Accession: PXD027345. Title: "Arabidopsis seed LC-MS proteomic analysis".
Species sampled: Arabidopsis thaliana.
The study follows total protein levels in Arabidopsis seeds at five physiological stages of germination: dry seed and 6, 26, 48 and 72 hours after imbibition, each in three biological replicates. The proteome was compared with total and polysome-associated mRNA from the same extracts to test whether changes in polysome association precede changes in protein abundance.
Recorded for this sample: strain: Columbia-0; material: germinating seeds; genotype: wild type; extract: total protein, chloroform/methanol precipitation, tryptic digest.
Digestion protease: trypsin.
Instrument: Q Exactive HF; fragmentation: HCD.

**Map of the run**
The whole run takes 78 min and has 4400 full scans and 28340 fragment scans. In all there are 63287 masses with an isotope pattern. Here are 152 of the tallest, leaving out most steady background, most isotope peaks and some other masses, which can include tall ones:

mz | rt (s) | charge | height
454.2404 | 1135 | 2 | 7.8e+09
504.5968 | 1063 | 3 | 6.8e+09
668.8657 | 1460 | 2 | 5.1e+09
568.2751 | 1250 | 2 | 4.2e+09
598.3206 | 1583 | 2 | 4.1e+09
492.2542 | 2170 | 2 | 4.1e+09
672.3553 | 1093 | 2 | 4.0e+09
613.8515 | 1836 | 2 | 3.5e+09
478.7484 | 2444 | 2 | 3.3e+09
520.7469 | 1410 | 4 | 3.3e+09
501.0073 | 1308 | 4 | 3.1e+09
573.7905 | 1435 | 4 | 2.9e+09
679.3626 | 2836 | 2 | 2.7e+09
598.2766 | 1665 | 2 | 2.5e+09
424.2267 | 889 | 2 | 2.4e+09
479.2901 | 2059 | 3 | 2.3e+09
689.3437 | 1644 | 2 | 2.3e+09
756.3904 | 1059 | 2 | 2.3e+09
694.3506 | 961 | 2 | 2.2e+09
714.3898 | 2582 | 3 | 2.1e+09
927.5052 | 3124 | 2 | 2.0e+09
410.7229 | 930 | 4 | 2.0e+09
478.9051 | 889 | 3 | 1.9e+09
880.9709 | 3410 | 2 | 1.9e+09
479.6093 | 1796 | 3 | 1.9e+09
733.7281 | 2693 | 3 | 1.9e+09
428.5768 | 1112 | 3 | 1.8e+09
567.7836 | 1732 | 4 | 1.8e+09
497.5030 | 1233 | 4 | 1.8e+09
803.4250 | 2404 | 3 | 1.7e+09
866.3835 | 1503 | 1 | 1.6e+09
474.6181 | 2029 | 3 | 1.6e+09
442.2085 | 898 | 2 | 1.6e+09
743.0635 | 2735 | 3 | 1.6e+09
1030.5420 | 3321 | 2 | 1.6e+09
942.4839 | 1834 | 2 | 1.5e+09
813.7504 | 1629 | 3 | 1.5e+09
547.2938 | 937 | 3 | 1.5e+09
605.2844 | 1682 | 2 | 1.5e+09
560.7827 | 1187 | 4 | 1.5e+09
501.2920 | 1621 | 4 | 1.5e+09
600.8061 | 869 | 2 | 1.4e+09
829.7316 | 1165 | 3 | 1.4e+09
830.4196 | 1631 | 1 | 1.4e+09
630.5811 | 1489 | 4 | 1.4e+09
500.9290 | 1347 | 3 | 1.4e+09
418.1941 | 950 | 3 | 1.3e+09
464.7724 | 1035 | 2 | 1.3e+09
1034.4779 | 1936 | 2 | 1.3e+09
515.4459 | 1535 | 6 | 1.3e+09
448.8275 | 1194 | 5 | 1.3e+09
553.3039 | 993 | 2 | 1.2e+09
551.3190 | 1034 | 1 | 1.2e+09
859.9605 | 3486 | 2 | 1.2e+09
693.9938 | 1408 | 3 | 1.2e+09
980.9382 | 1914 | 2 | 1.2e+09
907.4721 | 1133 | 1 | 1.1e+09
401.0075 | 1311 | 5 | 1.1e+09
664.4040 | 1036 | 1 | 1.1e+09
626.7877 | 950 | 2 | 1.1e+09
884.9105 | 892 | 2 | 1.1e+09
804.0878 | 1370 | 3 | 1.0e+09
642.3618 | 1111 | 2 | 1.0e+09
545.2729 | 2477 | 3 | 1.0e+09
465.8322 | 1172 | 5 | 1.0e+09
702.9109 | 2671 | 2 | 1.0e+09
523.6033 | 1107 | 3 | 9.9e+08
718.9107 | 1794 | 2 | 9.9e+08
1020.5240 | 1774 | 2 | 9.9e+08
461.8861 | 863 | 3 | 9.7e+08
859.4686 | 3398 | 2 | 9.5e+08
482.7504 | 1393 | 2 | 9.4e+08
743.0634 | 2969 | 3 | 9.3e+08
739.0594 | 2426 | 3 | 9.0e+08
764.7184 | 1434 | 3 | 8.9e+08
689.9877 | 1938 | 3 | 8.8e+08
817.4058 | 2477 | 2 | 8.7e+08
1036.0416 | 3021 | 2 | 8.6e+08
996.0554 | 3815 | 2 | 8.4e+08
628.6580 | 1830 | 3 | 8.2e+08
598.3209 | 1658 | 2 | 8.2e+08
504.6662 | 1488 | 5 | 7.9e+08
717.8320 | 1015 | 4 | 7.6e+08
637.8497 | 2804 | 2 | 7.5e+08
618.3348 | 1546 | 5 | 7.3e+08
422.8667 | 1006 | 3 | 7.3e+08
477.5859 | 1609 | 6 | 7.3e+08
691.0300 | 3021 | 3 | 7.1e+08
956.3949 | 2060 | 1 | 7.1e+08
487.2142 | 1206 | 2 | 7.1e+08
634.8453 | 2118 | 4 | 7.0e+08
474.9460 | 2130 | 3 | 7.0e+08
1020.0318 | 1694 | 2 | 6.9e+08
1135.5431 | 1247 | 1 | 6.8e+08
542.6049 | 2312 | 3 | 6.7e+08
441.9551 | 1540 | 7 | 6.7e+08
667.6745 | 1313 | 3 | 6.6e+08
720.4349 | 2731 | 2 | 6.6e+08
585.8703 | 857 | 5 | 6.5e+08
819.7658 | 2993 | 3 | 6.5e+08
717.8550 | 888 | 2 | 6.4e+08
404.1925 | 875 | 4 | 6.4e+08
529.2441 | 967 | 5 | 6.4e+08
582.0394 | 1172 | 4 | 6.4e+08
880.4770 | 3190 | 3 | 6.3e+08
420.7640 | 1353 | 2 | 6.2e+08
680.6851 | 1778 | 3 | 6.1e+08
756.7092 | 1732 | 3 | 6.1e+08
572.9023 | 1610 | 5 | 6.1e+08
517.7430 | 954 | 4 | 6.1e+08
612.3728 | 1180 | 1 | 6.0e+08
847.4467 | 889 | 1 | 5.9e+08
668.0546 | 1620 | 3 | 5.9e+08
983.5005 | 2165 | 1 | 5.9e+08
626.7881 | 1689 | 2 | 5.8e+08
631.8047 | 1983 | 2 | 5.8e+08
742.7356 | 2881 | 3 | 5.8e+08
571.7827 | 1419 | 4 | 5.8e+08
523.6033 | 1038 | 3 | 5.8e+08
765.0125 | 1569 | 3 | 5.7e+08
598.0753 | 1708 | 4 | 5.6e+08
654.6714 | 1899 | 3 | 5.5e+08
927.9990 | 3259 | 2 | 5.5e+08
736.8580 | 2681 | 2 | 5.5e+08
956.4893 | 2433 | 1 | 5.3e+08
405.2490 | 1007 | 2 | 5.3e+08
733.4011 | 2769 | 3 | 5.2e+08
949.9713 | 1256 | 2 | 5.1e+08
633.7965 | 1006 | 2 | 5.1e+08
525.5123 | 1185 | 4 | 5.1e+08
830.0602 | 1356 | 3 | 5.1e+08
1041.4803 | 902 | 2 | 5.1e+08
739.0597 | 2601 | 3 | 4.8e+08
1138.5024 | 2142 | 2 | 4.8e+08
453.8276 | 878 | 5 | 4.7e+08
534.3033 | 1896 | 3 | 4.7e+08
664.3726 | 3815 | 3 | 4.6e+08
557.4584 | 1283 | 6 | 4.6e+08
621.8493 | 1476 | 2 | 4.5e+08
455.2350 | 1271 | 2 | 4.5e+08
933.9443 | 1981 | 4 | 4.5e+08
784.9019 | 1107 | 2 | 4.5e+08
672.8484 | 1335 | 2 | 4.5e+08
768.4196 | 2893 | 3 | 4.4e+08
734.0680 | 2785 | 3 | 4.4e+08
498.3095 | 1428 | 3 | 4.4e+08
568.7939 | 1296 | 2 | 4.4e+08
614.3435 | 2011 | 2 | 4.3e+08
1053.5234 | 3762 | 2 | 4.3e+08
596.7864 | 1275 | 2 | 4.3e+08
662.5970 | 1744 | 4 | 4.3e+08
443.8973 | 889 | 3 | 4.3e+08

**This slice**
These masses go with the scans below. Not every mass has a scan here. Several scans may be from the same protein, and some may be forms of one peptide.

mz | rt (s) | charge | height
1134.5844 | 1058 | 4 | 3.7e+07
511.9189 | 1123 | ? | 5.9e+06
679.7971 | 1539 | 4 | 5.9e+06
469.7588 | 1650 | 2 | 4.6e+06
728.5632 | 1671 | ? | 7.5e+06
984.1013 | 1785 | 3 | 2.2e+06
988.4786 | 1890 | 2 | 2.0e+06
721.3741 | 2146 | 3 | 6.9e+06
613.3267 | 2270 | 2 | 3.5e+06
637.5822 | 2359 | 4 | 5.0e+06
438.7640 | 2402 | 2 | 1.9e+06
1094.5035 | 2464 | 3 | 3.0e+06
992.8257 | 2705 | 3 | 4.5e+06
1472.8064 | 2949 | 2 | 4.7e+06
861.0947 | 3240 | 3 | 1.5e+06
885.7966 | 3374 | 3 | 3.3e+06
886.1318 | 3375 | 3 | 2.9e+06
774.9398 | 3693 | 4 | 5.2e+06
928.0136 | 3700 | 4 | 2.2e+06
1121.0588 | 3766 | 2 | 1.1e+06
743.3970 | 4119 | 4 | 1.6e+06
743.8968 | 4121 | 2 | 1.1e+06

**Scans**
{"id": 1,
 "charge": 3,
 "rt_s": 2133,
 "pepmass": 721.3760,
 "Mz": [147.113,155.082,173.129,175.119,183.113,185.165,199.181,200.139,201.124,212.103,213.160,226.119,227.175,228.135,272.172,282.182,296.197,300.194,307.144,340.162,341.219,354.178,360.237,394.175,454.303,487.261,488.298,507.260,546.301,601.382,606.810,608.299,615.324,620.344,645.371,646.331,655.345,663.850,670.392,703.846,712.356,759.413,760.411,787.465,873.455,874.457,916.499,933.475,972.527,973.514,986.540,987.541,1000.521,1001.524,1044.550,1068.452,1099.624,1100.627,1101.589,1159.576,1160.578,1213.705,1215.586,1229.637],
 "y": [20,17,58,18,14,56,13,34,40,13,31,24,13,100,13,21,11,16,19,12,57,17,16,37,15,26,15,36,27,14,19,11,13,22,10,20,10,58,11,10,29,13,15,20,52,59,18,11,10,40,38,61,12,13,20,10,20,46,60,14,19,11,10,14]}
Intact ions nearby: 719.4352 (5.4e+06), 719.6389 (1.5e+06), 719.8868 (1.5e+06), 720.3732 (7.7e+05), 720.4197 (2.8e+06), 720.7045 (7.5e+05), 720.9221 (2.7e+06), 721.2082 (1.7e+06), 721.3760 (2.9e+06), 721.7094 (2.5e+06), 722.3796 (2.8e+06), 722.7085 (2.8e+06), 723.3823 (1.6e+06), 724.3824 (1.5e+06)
Top candidate: RLTVEAVC[Carbamidomethyl]APETSVSTWRP via the M+3 peak (confidence 0.40)
Peak labels: 272.172 is y2, 606.810 is y11-H2O^2, 646.331 is y5, 655.345 is b12-H2O^2, 670.392 is b6, 933.475 is y8, 972.527 is a9, 1000.521 is b9, 1001.524 is b9 iso1, 1159.576 is y10, 1160.578 is y10 iso1

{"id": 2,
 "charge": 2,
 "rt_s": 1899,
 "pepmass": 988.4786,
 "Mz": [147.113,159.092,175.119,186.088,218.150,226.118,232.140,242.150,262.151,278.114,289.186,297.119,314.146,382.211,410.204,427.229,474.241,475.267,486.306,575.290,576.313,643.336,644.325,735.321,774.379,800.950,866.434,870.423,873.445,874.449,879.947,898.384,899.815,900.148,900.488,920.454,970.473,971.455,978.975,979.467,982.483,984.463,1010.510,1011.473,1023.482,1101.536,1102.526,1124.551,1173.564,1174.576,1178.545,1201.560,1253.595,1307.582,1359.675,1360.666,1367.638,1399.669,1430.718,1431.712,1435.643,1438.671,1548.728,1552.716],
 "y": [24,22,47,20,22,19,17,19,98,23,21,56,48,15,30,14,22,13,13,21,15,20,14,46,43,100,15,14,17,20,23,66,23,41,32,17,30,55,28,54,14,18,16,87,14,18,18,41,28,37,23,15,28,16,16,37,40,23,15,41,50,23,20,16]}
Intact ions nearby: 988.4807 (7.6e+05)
Top candidate: QGQLLGAEGHNYMTWAAK via the M+1 peak (confidence 0.99)
Peak labels: 147.113 is y1, 159.092 is W immonium, 186.088 is b2, 218.150 is y2, 242.150 is internal LGA, 289.186 is y3, 297.119 is b3-NH3, 314.146 is b3, 410.204 is b4-NH3, 427.229 is b4, 475.267 is y4, 576.313 is y5, 870.423 is y7, 978.975 is parent-H2O^2, 979.467 is parent-NH3^2, 984.463 is y8, 1178.545 is y10, 1307.582 is y11, 1435.643 is y13, 1548.728 is y14

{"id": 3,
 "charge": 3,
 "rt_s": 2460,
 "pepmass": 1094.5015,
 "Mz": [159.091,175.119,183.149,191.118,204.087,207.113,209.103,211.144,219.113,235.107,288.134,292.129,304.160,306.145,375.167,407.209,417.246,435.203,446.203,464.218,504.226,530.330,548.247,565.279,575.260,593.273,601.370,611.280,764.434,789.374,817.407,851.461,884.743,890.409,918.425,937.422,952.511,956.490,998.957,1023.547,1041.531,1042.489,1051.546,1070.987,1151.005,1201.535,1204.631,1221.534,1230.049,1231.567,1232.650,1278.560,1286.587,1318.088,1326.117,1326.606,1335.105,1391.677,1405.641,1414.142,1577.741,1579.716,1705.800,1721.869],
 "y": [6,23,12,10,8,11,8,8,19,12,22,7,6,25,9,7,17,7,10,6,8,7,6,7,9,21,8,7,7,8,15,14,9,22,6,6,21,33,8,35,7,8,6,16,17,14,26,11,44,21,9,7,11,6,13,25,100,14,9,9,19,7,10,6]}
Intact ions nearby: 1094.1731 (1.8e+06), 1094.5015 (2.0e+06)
Top candidate: FASFGTPLGTC[Carbamidomethyl]GSYQQGEC[Carbamidomethyl]HAATSYAILER via the M+2 peak (confidence 0.99)
Peak labels: 175.119 is y1, 183.149 is internal PL-CO, 191.118 is a2, 207.113 is internal SF-CO, 209.103 is internal HA, 211.144 is internal PL, 219.113 is b2, 235.107 is internal SF, 288.134 is b3-H2O, 292.129 is internal YQ, 304.160 is y2, 306.145 is b3, 417.246 is y3, 435.203 is b4-H2O, 530.330 is y4, 593.273 is b6-H2O, 601.370 is y5, 611.280 is b6, 764.434 is y6, 789.374 is y14^2, 851.461 is y7, 952.511 is y8, 998.957 is y17^2, 1023.547 is y9, 1042.489 is y18^2, 1070.987 is y19^2, 1151.005 is y20^2, 1201.535 is y21^2, 1221.534 is y22-NH3^2, 1230.049 is y22^2, 1286.587 is y23^2, 1326.117 is y24-H2O^2, 1326.606 is y24-NH3^2, 1335.105 is y24^2, 1391.677 is y12, 1405.641 is y26-NH3^2, 1414.142 is y26^2, 1577.741 is y14, 1705.800 is y15

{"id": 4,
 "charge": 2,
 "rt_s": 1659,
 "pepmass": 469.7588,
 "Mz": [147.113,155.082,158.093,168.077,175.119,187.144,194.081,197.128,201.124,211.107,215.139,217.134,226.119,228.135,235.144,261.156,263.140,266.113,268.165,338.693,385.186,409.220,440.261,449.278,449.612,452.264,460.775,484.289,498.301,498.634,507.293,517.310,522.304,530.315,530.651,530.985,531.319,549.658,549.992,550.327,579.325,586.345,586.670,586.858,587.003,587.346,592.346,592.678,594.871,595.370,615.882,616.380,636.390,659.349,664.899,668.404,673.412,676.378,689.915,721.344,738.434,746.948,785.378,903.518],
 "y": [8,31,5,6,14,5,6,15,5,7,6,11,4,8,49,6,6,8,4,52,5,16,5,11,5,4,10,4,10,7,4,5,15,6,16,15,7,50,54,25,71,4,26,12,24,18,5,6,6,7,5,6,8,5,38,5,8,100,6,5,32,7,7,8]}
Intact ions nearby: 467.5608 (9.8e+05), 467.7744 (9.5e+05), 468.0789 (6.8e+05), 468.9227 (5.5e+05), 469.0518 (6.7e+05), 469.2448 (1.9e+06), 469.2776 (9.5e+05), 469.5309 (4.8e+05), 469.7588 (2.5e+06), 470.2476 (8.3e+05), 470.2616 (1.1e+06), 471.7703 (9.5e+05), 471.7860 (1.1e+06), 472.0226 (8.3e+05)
Top candidate: YVPGISFR (confidence 0.99)
Peak labels: 158.093 is y1-NH3, 175.119 is y1, 235.144 is a2, 263.140 is b2, 268.165 is internal PGI, 338.693 is y6^2, 409.220 is y3, 522.304 is y4, 579.325 is y5, 659.349 is y6-NH3, 676.378 is y6

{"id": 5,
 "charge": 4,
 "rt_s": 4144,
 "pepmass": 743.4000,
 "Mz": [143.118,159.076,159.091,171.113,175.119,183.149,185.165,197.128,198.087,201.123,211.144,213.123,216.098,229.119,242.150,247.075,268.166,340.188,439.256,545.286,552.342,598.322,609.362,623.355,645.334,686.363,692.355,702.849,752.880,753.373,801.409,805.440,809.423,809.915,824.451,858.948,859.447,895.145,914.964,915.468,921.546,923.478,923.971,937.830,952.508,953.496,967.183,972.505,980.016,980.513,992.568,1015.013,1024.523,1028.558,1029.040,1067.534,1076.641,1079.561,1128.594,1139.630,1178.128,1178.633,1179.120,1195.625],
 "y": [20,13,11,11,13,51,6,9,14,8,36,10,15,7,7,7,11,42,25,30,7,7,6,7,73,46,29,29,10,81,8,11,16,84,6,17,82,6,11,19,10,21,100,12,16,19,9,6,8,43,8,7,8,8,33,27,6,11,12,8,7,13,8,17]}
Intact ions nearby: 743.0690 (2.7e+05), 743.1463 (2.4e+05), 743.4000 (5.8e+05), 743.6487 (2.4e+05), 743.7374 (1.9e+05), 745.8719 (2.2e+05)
Top candidate: ASGASQLVVKDLTEEFVKDFIFPC[Carbamidomethyl]LR via the M+1 peak (confidence 0.98)
Peak labels: 159.076 is b2, 175.119 is y1, 198.087 is b3-H2O, 216.098 is b3, 545.286 is y4, 598.322 is y9^2, 692.355 is y5, 805.440 is y6, 895.145 is y22^3, 937.830 is y24^3, 952.508 is y7, 1015.013 is y16^2, 1067.534 is y8, 1128.594 is y18^2, 1178.128 is y19^2, 1178.633 is y19^2 iso1, 1195.625 is y9

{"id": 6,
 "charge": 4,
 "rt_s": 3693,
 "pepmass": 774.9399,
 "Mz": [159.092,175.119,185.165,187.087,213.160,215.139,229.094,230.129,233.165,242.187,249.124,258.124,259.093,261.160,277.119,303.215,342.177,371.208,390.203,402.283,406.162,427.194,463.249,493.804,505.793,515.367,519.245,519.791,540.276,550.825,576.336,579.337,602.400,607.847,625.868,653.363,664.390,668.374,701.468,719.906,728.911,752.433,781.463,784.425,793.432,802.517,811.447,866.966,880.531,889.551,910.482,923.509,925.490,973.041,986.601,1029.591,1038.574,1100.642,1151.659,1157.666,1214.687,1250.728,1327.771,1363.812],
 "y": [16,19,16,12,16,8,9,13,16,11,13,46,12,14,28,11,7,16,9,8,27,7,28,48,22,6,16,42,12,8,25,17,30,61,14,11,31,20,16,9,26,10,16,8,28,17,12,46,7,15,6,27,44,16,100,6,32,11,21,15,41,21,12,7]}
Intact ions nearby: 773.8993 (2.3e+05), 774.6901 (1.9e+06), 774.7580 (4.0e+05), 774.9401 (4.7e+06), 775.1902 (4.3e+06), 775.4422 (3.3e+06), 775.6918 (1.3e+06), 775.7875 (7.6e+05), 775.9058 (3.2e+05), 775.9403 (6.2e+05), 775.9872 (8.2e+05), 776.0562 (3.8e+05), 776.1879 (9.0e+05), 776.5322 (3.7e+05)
Top candidate: AWLKPSQNLLVIFEELGGNPSTVSLVKR via the M+1 peak (confidence 0.99)
Peak labels: 159.092 is W immonium, 175.119 is y1, 185.165 is internal LV-CO, 213.160 is internal LV, 229.094 is internal GGN, 230.129 is a2, 233.165 is internal IF-CO, 242.187 is internal LK, 249.124 is internal FE-CO, 258.124 is b2, 259.093 is internal EE, 261.160 is internal IF, 277.119 is internal FE, 303.215 is y2, 342.177 is internal LGGN, 371.208 is b3, 390.203 is internal IFE, 402.283 is y3, 406.162 is internal FEE, 427.194 is internal PSQN, 463.249 is b8^2, 493.804 is y9^2, 515.367 is y4, 519.245 is internal IFEE, 519.791 is b9^2, 540.276 is internal PSQNL, 550.825 is y10^2, 576.336 is b10^2, 579.337 is y11^2, 602.400 is y5, 607.847 is y12^2, 625.868 is b11^2, 653.363 is internal PSQNLL, 664.390 is y13^2, 701.468 is y6, 719.906 is y14-H2O^2, 728.911 is y14^2, 784.425 is y15-H2O^2, 793.432 is y15^2, 802.517 is y7, 811.447 is b7, 866.966 is y16^2, 889.551 is y8, 923.509 is y17^2, 925.490 is b8, 973.041 is y18^2, 986.601 is y9, 1029.591 is y19^2, 1038.574 is b9, 1100.642 is y10, 1151.659 is b10, 1157.666 is y11, 1214.687 is y12, 1250.728 is b11, 1327.771 is y13, 1363.812 is b12

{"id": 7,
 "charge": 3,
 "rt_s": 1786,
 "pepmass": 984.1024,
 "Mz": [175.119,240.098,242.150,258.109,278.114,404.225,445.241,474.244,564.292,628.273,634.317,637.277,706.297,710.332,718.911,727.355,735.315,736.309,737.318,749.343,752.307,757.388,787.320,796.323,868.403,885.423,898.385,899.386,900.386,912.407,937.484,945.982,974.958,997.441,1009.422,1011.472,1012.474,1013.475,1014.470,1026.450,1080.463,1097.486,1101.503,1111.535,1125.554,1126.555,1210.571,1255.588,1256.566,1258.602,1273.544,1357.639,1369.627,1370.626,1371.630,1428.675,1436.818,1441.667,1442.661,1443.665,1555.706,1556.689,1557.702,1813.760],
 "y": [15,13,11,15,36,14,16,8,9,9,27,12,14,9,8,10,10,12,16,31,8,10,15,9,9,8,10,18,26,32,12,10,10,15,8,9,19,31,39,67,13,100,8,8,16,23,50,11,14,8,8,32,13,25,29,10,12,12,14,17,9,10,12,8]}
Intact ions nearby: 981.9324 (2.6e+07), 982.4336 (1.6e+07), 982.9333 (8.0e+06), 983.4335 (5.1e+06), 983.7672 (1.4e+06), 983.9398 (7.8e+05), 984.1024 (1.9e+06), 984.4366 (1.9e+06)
Top candidate: QQAHVYSAESGDC[Carbamidomethyl]SAFLANYDTESAAR via the M+2 peak (confidence 0.99)
Peak labels: 175.119 is y1, 240.098 is b2-NH3, 278.114 is internal NY, 404.225 is y4, 564.292 is b5, 628.273 is b12-H2O^2, 634.317 is y6, 637.277 is b12^2, 710.332 is b6-NH3, 727.355 is b6, 749.343 is y7, 787.320 is b15-H2O^2, 796.323 is b15^2, 868.403 is b8-NH3, 885.423 is b8, 912.407 is y8, 997.441 is b9-NH3, 1009.422 is y9-NH3, 1014.470 is b9, 1026.450 is y9, 1080.463 is y10-NH3, 1097.486 is y10, 1101.503 is b10, 1210.571 is y11, 1273.544 is b12, 1357.639 is y12, 1428.675 is y13

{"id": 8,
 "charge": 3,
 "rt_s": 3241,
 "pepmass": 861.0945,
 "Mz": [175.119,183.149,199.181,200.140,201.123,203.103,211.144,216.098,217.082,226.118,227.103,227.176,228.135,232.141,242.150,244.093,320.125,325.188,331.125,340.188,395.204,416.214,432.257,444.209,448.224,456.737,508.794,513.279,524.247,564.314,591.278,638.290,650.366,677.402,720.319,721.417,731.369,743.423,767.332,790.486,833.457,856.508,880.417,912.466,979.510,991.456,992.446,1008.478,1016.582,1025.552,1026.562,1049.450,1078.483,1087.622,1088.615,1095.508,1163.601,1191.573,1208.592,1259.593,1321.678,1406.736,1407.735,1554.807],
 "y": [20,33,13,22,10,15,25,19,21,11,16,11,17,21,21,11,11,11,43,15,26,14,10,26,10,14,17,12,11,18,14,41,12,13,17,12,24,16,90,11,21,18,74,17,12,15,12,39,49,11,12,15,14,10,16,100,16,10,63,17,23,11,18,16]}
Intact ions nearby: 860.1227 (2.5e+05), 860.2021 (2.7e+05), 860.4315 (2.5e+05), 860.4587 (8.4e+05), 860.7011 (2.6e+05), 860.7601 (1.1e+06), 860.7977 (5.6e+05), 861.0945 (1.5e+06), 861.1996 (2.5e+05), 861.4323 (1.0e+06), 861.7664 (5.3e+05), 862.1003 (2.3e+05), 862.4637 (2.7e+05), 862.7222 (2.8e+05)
Top candidate: SENLFESQGGPIILSQIENEYGR via the M+1 peak (confidence 0.99)
Peak labels: 175.119 is y1, 183.149 is internal PI-CO, 199.181 is internal II-CO, 200.140 is internal NL-CO, 201.123 is internal LS, 211.144 is internal PI, 216.098 is internal SQ, 217.082 is b2, 227.176 is internal II, 228.135 is internal NL, 232.141 is y2, 242.150 is internal QI, 244.093 is internal EN, 325.188 is internal GGPI, 331.125 is b3, 395.204 is y3, 416.214 is a4, 444.209 is b4, 524.247 is y4, 591.278 is b5, 638.290 is y5, 720.319 is b6, 767.332 is y6, 880.417 is y7, 991.456 is y8-NH3, 1008.478 is y8, 1049.450 is b10, 1078.483 is y9-NH3, 1095.508 is y9, 1191.573 is y10-NH3, 1208.592 is y10, 1259.593 is b12, 1321.678 is y11

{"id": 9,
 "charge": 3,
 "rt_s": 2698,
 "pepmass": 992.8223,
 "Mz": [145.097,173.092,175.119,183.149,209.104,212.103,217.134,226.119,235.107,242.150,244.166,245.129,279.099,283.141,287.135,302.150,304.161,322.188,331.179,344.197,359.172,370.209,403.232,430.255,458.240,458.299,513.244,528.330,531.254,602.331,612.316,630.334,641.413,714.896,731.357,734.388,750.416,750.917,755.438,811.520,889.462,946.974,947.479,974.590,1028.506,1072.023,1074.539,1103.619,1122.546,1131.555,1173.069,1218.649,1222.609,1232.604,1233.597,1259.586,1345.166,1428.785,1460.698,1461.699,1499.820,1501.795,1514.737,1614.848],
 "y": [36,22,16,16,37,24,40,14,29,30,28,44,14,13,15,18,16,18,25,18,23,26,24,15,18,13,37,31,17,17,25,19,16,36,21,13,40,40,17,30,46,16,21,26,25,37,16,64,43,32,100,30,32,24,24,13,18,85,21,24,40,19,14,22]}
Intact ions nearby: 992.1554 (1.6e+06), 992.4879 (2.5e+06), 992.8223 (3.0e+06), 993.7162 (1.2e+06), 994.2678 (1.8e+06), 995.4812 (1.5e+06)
Top candidate: TAGGPFVTTSYDYDAPIDEYGLIRQPK via the M+2 peak (confidence 0.99)
Peak labels: 145.097 is a2, 173.092 is b2, 212.103 is b3-H2O, 217.134 is internal PF-CO, 226.119 is internal QP, 244.166 is y2, 245.129 is internal PF, 279.099 is internal YD, 283.141 is internal AGGP, 287.135 is b4, 302.150 is internal GPF, 344.197 is internal PFV, 359.172 is internal GGPF, 513.244 is b6-H2O, 528.330 is y4, 531.254 is b6, 612.316 is b7-H2O, 641.413 is y5, 714.896 is y12^2, 750.416 is y13^2, 750.917 is y13^2 iso1, 811.520 is y7, 889.462 is y15^2, 946.974 is y16^2, 947.479 is y16^2 iso1, 1028.506 is y17^2, 1072.023 is y18^2, 1103.619 is y9, 1122.546 is y19^2, 1173.069 is y20^2, 1218.649 is y10, 1222.609 is y21^2, 1428.785 is y12, 1499.820 is y13, 1614.848 is y14

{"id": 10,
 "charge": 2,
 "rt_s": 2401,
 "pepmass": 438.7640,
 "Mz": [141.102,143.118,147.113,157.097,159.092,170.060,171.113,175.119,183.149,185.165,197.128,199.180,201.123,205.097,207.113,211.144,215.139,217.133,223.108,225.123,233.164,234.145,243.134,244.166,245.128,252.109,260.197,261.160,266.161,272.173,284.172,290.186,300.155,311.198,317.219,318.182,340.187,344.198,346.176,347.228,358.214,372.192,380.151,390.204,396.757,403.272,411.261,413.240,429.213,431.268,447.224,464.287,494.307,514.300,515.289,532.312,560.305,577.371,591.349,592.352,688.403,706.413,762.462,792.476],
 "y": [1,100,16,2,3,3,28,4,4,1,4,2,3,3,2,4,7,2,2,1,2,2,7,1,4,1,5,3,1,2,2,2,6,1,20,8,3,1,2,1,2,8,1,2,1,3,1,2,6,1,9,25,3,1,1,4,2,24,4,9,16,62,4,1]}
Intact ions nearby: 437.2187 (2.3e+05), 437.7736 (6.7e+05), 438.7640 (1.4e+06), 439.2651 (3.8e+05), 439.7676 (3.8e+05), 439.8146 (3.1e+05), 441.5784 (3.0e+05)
Top candidate: GLELFGIK (confidence 0.99)
Peak labels: 143.118 is a2, 147.113 is y1, 171.113 is b2, 205.097 is internal FG, 215.139 is internal LE-CO, 225.123 is internal LE-H2O, 233.164 is internal LF-CO, 243.134 is internal LE, 260.197 is y2, 261.160 is internal LF, 300.155 is b3, 317.219 is y3, 318.182 is internal LFG, 372.192 is internal ELF-H2O, 390.204 is internal ELF, 413.240 is b4, 431.268 is internal LFGI, 447.224 is internal ELFG, 464.287 is y4, 532.312 is a5, 560.305 is b5, 577.371 is y5, 688.403 is y6-H2O, 706.413 is y6

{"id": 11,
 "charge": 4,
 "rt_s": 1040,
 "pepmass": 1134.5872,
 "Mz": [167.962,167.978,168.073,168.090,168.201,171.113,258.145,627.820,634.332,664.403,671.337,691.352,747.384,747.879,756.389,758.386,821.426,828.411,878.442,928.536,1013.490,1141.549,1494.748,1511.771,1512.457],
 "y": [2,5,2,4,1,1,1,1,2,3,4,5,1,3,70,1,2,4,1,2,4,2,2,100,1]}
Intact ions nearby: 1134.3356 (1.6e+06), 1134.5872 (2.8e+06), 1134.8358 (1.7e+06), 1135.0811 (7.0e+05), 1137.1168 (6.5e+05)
Top candidate: no reliable match

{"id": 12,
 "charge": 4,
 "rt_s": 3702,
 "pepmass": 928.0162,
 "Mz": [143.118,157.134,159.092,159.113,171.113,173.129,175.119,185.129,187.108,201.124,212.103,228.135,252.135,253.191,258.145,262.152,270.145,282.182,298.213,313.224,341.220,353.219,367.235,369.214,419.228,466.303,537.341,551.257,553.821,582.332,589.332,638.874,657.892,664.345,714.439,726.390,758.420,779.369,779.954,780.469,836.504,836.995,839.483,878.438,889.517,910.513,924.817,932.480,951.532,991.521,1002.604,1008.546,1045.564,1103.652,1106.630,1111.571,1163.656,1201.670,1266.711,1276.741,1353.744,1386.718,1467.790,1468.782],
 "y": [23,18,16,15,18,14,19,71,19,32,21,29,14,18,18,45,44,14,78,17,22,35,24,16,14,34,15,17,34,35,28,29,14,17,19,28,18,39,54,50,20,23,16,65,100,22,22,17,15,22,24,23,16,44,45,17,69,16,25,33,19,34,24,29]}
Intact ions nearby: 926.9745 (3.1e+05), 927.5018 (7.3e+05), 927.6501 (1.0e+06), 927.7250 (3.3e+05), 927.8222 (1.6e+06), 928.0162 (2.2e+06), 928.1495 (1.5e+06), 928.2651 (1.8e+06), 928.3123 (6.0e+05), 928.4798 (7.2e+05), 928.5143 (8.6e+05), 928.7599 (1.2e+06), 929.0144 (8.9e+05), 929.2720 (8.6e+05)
Top candidate: IALLSVAVGLPNVGGHFESWNTGILGPVALHGLSQGK (confidence 0.90)
Peak labels: 157.134 is a2, 159.092 is W immonium, 185.129 is b2, 187.108 is y2-NH3, 228.135 is internal AVG, 258.145 is y5-NH3^2, 298.213 is b3, 341.220 is internal AVGL, 367.235 is internal VGLP, 419.228 is y4, 553.821 is y11^2, 582.332 is y12^2, 589.332 is y6, 638.874 is y13^2, 726.390 is y7, 839.483 is y8, 910.513 is y9, 924.817 is y27^3, 1106.630 is y11, 1163.656 is y12, 1276.741 is y13, 1386.718 is y27^2

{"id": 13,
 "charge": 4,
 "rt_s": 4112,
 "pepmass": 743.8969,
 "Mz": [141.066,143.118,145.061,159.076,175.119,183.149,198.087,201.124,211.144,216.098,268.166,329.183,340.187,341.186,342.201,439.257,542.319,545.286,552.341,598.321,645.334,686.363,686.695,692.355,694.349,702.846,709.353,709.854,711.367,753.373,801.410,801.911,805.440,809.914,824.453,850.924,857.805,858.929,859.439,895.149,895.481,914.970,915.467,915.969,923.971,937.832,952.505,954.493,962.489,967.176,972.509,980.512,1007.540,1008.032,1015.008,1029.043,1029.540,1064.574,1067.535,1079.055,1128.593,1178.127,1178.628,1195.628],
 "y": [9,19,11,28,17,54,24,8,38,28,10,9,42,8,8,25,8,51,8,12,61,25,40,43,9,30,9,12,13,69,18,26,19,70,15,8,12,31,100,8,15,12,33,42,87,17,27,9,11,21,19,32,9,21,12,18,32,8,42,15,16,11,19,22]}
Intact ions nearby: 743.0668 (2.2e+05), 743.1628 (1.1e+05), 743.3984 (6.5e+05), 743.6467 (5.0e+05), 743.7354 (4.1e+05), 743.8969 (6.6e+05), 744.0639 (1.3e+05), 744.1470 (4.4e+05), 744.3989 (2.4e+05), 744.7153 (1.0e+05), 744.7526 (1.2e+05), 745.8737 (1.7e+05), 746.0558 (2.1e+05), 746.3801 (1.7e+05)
Top candidate: ASGASQLVVKDLTEEFVKDFIFPC[Carbamidomethyl]LR via the M+3 peak (confidence 0.98)
Peak labels: 141.066 is b2-H2O, 159.076 is b2, 175.119 is y1, 198.087 is b3-H2O, 216.098 is b3, 329.183 is internal SQL, 545.286 is y4, 598.321 is y9^2, 692.355 is y5, 805.440 is y6, 895.149 is y22^3, 895.481 is y22^3 iso1, 937.832 is y24^3, 952.505 is y7, 1015.008 is y16^2, 1067.535 is y8, 1079.055 is y17^2, 1128.593 is y18^2, 1178.127 is y19^2, 1178.628 is y19^2 iso1, 1195.628 is y9

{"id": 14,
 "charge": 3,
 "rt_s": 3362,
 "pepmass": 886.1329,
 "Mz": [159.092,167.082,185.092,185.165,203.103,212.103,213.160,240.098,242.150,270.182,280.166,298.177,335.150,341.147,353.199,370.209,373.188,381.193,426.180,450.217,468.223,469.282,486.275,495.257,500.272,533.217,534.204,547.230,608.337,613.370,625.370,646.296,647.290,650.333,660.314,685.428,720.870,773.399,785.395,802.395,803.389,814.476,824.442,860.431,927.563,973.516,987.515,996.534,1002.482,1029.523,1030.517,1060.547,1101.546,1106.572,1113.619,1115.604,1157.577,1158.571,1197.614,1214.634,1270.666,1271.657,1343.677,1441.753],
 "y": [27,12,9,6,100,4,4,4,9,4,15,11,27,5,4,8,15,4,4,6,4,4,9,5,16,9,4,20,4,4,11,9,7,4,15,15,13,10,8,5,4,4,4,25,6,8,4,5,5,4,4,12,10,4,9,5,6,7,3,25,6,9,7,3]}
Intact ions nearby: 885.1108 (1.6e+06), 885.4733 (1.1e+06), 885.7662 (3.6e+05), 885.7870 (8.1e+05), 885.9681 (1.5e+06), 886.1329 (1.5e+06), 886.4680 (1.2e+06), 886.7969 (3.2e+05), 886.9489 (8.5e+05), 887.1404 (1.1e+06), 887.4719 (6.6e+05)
Top candidate: VLFNNVHYNLPPWSISILPDC[Carbamidomethyl]R via the M+2 peak (confidence 0.99)
Peak labels: 159.092 is W immonium, 185.165 is a2, 213.160 is b2, 335.150 is y2, 381.193 is internal PPW, 468.223 is internal PPWS, 547.230 is y4, 660.314 is y5, 720.870 is y12^2, 773.399 is y6, 824.442 is b7, 860.431 is y7, 973.516 is y8, 1060.547 is y9, 1101.546 is b9, 1197.614 is b10-NH3, 1214.634 is b10, 1343.677 is y11

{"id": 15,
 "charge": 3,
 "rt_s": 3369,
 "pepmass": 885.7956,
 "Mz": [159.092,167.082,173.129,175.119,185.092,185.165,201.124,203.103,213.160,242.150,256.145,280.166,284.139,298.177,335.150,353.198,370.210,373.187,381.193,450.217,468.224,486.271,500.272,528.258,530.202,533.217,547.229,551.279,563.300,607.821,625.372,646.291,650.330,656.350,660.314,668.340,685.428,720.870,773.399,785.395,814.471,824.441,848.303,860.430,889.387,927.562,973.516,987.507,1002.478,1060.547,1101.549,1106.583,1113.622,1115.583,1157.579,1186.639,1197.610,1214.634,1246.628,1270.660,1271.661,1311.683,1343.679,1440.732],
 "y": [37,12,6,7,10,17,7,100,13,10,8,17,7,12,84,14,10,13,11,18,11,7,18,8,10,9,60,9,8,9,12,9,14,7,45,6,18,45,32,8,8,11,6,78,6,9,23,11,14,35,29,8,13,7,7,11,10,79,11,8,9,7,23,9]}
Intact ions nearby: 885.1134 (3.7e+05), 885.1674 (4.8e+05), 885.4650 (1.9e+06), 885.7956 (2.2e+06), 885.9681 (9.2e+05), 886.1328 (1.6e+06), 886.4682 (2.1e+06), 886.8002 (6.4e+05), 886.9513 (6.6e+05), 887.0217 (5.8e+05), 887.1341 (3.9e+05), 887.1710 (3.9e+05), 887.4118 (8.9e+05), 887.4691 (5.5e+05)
Top candidate: VLFNNVHYNLPPWSISILPDC[Carbamidomethyl]R via the M+1 peak (confidence 0.99)
Peak labels: 159.092 is W immonium, 173.129 is internal SI-CO, 175.119 is y1, 185.165 is a2, 201.124 is internal SI, 213.160 is b2, 256.145 is internal PW-CO, 284.139 is internal PW, 335.150 is y2, 381.193 is internal PPW, 468.224 is internal PPWS, 528.258 is internal HYNL, 530.202 is y4-NH3, 547.229 is y4, 551.279 is b9^2, 607.821 is b10^2, 656.350 is b11^2, 660.314 is y5, 668.340 is internal PPWSIS, 720.870 is y12^2, 773.399 is y6, 824.441 is b7, 860.430 is y7, 973.516 is y8, 987.507 is b8, 1060.547 is y9, 1101.549 is b9, 1186.639 is a10, 1197.610 is b10-NH3, 1214.634 is b10, 1246.628 is y10, 1311.683 is b11, 1343.679 is y11, 1440.732 is y12

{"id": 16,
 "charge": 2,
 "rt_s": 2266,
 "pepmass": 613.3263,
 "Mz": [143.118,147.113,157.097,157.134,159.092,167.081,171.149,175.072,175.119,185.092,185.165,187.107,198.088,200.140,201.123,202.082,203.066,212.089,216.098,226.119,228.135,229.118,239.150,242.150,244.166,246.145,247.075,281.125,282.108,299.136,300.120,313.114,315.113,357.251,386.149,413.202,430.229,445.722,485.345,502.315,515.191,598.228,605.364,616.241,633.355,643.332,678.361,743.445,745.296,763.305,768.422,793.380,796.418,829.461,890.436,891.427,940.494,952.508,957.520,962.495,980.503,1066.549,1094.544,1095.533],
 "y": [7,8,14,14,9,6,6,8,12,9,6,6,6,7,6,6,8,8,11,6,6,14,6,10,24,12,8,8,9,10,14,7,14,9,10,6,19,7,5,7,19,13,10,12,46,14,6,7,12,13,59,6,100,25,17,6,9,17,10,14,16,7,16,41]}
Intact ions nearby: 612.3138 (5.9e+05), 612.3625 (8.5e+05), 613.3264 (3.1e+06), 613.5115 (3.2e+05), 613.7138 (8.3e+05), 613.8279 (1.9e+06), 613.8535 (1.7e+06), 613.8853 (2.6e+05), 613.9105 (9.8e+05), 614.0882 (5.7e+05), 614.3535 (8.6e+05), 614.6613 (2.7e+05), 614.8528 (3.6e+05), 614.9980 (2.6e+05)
Top candidate: VRVFMYPSNI (confidence 0.99)
Peak labels: 228.135 is y2-H2O, 229.118 is y2-NH3, 239.150 is b2-NH3, 246.145 is y2, 281.125 is internal PSN-H2O, 299.136 is internal PSN, 413.202 is y4-NH3, 430.229 is y4, 502.315 is b4, 605.364 is a5, 633.355 is b5, 768.422 is a6, 796.418 is b6, 952.508 is a8, 962.495 is b8-H2O, 980.503 is b8, 1066.549 is a9, 1094.544 is b9

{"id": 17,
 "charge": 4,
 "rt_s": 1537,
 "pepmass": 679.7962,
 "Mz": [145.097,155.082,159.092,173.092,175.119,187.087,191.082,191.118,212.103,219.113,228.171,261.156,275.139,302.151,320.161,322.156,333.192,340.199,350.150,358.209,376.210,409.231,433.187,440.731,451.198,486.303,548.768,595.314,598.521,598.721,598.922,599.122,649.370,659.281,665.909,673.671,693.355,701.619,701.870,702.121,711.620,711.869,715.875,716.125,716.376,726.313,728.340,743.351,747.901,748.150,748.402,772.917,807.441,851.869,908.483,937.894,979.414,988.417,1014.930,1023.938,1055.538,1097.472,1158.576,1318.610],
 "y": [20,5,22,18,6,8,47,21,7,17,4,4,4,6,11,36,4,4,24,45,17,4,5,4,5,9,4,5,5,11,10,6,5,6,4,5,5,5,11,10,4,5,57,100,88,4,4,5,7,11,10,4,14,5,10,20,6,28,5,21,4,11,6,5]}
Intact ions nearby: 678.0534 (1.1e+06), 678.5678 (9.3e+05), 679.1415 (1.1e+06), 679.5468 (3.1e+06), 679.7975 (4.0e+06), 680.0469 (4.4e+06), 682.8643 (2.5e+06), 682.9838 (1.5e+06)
Top candidate: YWTAFATGDC[Carbamidomethyl]SHC[Carbamidomethyl]SYTGTYKPNK via the M+1 peak (confidence 0.99)
Peak labels: 159.092 is W immonium, 261.156 is y2, 302.151 is internal TAF-H2O, 320.161 is internal TAF, 322.156 is a2, 340.199 is y3-H2O, 350.150 is b2, 358.209 is y3, 433.187 is b3-H2O, 451.198 is b3, 486.303 is y4, 649.370 is y5, 659.281 is y17^3, 728.340 is y12^2, 807.441 is y7, 851.869 is y14^2, 908.483 is y8, 937.894 is y16^2, 979.414 is y17-H2O^2, 988.417 is y17^2, 1014.930 is y18-H2O^2, 1023.938 is y18^2, 1097.472 is y19^2, 1158.576 is y10, 1318.610 is y11

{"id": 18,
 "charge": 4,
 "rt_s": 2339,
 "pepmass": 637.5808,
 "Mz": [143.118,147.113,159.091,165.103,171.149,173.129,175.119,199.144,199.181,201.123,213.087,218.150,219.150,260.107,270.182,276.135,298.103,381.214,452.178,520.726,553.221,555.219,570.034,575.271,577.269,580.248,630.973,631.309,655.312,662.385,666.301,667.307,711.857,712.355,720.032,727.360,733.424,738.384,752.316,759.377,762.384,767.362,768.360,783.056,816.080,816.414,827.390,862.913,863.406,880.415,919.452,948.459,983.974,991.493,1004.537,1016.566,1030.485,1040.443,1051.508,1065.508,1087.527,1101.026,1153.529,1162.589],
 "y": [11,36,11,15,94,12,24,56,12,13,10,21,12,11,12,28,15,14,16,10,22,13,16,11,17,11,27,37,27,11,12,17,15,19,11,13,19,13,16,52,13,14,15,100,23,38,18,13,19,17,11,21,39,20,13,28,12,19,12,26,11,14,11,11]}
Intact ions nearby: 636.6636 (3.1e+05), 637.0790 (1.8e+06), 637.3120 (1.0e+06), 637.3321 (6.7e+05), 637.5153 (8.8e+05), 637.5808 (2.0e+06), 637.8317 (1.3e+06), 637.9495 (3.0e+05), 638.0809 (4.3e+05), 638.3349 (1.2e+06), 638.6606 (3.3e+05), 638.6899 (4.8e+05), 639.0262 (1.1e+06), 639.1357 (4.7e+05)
Top candidate: VVAPWREWEIQGREDAIEYAK via the M+2 peak (confidence 0.50)
Peak labels: 147.113 is y1, 159.091 is W immonium, 171.149 is a2, 199.144 is b2, 201.123 is y2-NH3, 218.150 is y2, 270.182 is b3, 381.214 is y3, 631.309 is y11-H2O^2, 759.377 is y18^3, 783.056 is y19^3, 816.080 is y20^3, 816.414 is y20^3 iso1

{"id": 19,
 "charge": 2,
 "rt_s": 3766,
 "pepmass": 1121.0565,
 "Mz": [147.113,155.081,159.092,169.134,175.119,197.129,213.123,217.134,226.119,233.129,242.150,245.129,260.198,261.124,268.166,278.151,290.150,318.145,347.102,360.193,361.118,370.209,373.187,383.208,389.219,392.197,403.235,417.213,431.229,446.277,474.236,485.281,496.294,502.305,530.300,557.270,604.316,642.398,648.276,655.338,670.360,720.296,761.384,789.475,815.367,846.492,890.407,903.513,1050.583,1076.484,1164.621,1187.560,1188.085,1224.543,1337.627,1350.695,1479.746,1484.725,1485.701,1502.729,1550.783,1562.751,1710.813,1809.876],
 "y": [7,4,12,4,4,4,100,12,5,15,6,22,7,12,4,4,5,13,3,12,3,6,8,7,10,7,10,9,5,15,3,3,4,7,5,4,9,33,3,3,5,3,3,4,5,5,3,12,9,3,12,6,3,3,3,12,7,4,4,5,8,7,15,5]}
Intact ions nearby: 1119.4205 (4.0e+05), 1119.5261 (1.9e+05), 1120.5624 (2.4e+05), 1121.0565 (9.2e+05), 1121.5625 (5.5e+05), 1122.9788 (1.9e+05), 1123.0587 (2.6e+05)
Top candidate: IGPYVC[Carbamidomethyl]AEWNFGGFPVWLK via the M+1 peak (confidence 0.99)
Peak labels: 147.113 is y1, 159.092 is W immonium, 260.198 is y2, 268.166 is b3, 318.145 is internal GPY, 360.193 is internal PYV, 361.118 is internal C[Carbamidomethyl]AE, 383.208 is internal PVW, 403.235 is a4, 417.213 is internal GPYV, 431.229 is b4, 446.277 is y3, 496.294 is internal PVWL, 502.305 is a5, 530.300 is b5, 642.398 is y5, 789.475 is y6, 846.492 is y7, 890.407 is b8, 903.513 is y8, 1050.583 is y9, 1076.484 is b9, 1164.621 is y10, 1350.695 is y11, 1479.746 is y12, 1550.783 is y13, 1710.813 is y14, 1809.876 is y15

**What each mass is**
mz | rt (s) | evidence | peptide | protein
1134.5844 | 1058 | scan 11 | unknown | -
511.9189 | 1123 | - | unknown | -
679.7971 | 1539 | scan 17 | YWTAFATGDC[Carbamidomethyl]SHC[Carbamidomethyl]SYTGTYKPNK via the M+1 peak | BGAL3
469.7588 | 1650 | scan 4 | YVPGISFR | BGAL3
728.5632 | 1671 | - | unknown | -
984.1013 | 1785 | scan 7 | QQAHVYSAESGDC[Carbamidomethyl]SAFLANYDTESAAR via the M+2 peak | BGAL3
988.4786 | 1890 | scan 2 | QGQLLGAEGHNYMTWAAK via the M+1 peak | BGAL3
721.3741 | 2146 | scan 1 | RLTVEAVC[Carbamidomethyl]APETSVSTWRP via the M+3 peak (only a guess) | BGAL3, if the peptide is right
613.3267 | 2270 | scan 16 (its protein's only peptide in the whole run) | VRVFMYPSNI | RPL35AA (or a close relative) (rests on one peptide)
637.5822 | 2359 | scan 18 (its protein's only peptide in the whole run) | VVAPWREWEIQGREDAIEYAK via the M+2 peak (uncertain) | At4g24830, if the peptide is right (rests on one peptide)
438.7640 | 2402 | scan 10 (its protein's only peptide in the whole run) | GLELFGIK | hypothetical protein (A0A7G2F7P3) (rests on one peptide)
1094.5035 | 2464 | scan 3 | FASFGTPLGTC[Carbamidomethyl]GSYQQGEC[Carbamidomethyl]HAATSYAILER via the M+2 peak | BGAL3
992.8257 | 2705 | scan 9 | TAGGPFVTTSYDYDAPIDEYGLIRQPK via the M+2 peak | BGAL3
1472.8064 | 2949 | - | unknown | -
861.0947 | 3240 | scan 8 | SENLFESQGGPIILSQIENEYGR via the M+1 peak | BGAL3
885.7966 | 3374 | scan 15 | VLFNNVHYNLPPWSISILPDC[Carbamidomethyl]R via the M+1 peak | BGAL3
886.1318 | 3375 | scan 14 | VLFNNVHYNLPPWSISILPDC[Carbamidomethyl]R via the M+2 peak | BGAL3
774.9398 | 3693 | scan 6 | AWLKPSQNLLVIFEELGGNPSTVSLVKR via the M+1 peak | BGAL3
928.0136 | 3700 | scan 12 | IALLSVAVGLPNVGGHFESWNTGILGPVALHGLSQGK | BGAL3
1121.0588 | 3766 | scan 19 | IGPYVC[Carbamidomethyl]AEWNFGGFPVWLK via the M+1 peak | BGAL3 (or a close relative)
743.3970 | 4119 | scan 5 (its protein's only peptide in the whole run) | ASGASQLVVKDLTEEFVKDFIFPC[Carbamidomethyl]LR via the M+1 peak | At4g24830 (rests on one peptide)
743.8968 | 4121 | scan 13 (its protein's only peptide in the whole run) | ASGASQLVVKDLTEEFVKDFIFPC[Carbamidomethyl]LR via the M+3 peak | At4g24830 (rests on one peptide)

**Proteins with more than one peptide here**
- Scans 2, 3, 4, 6, 7, 8, 9, 12, 14, 15, 17 and 19: 11 peptides of Beta-galactosidase 3 (BGAL3, Q9SCV9). These scans cover residues 121-147, 170-210, 308-334, 366-414, 545-581, 664-686, 704-731 and 781-810 of its 856 residues. 1 of the peptides could also come from a close relative. Scan 1 may belong here too.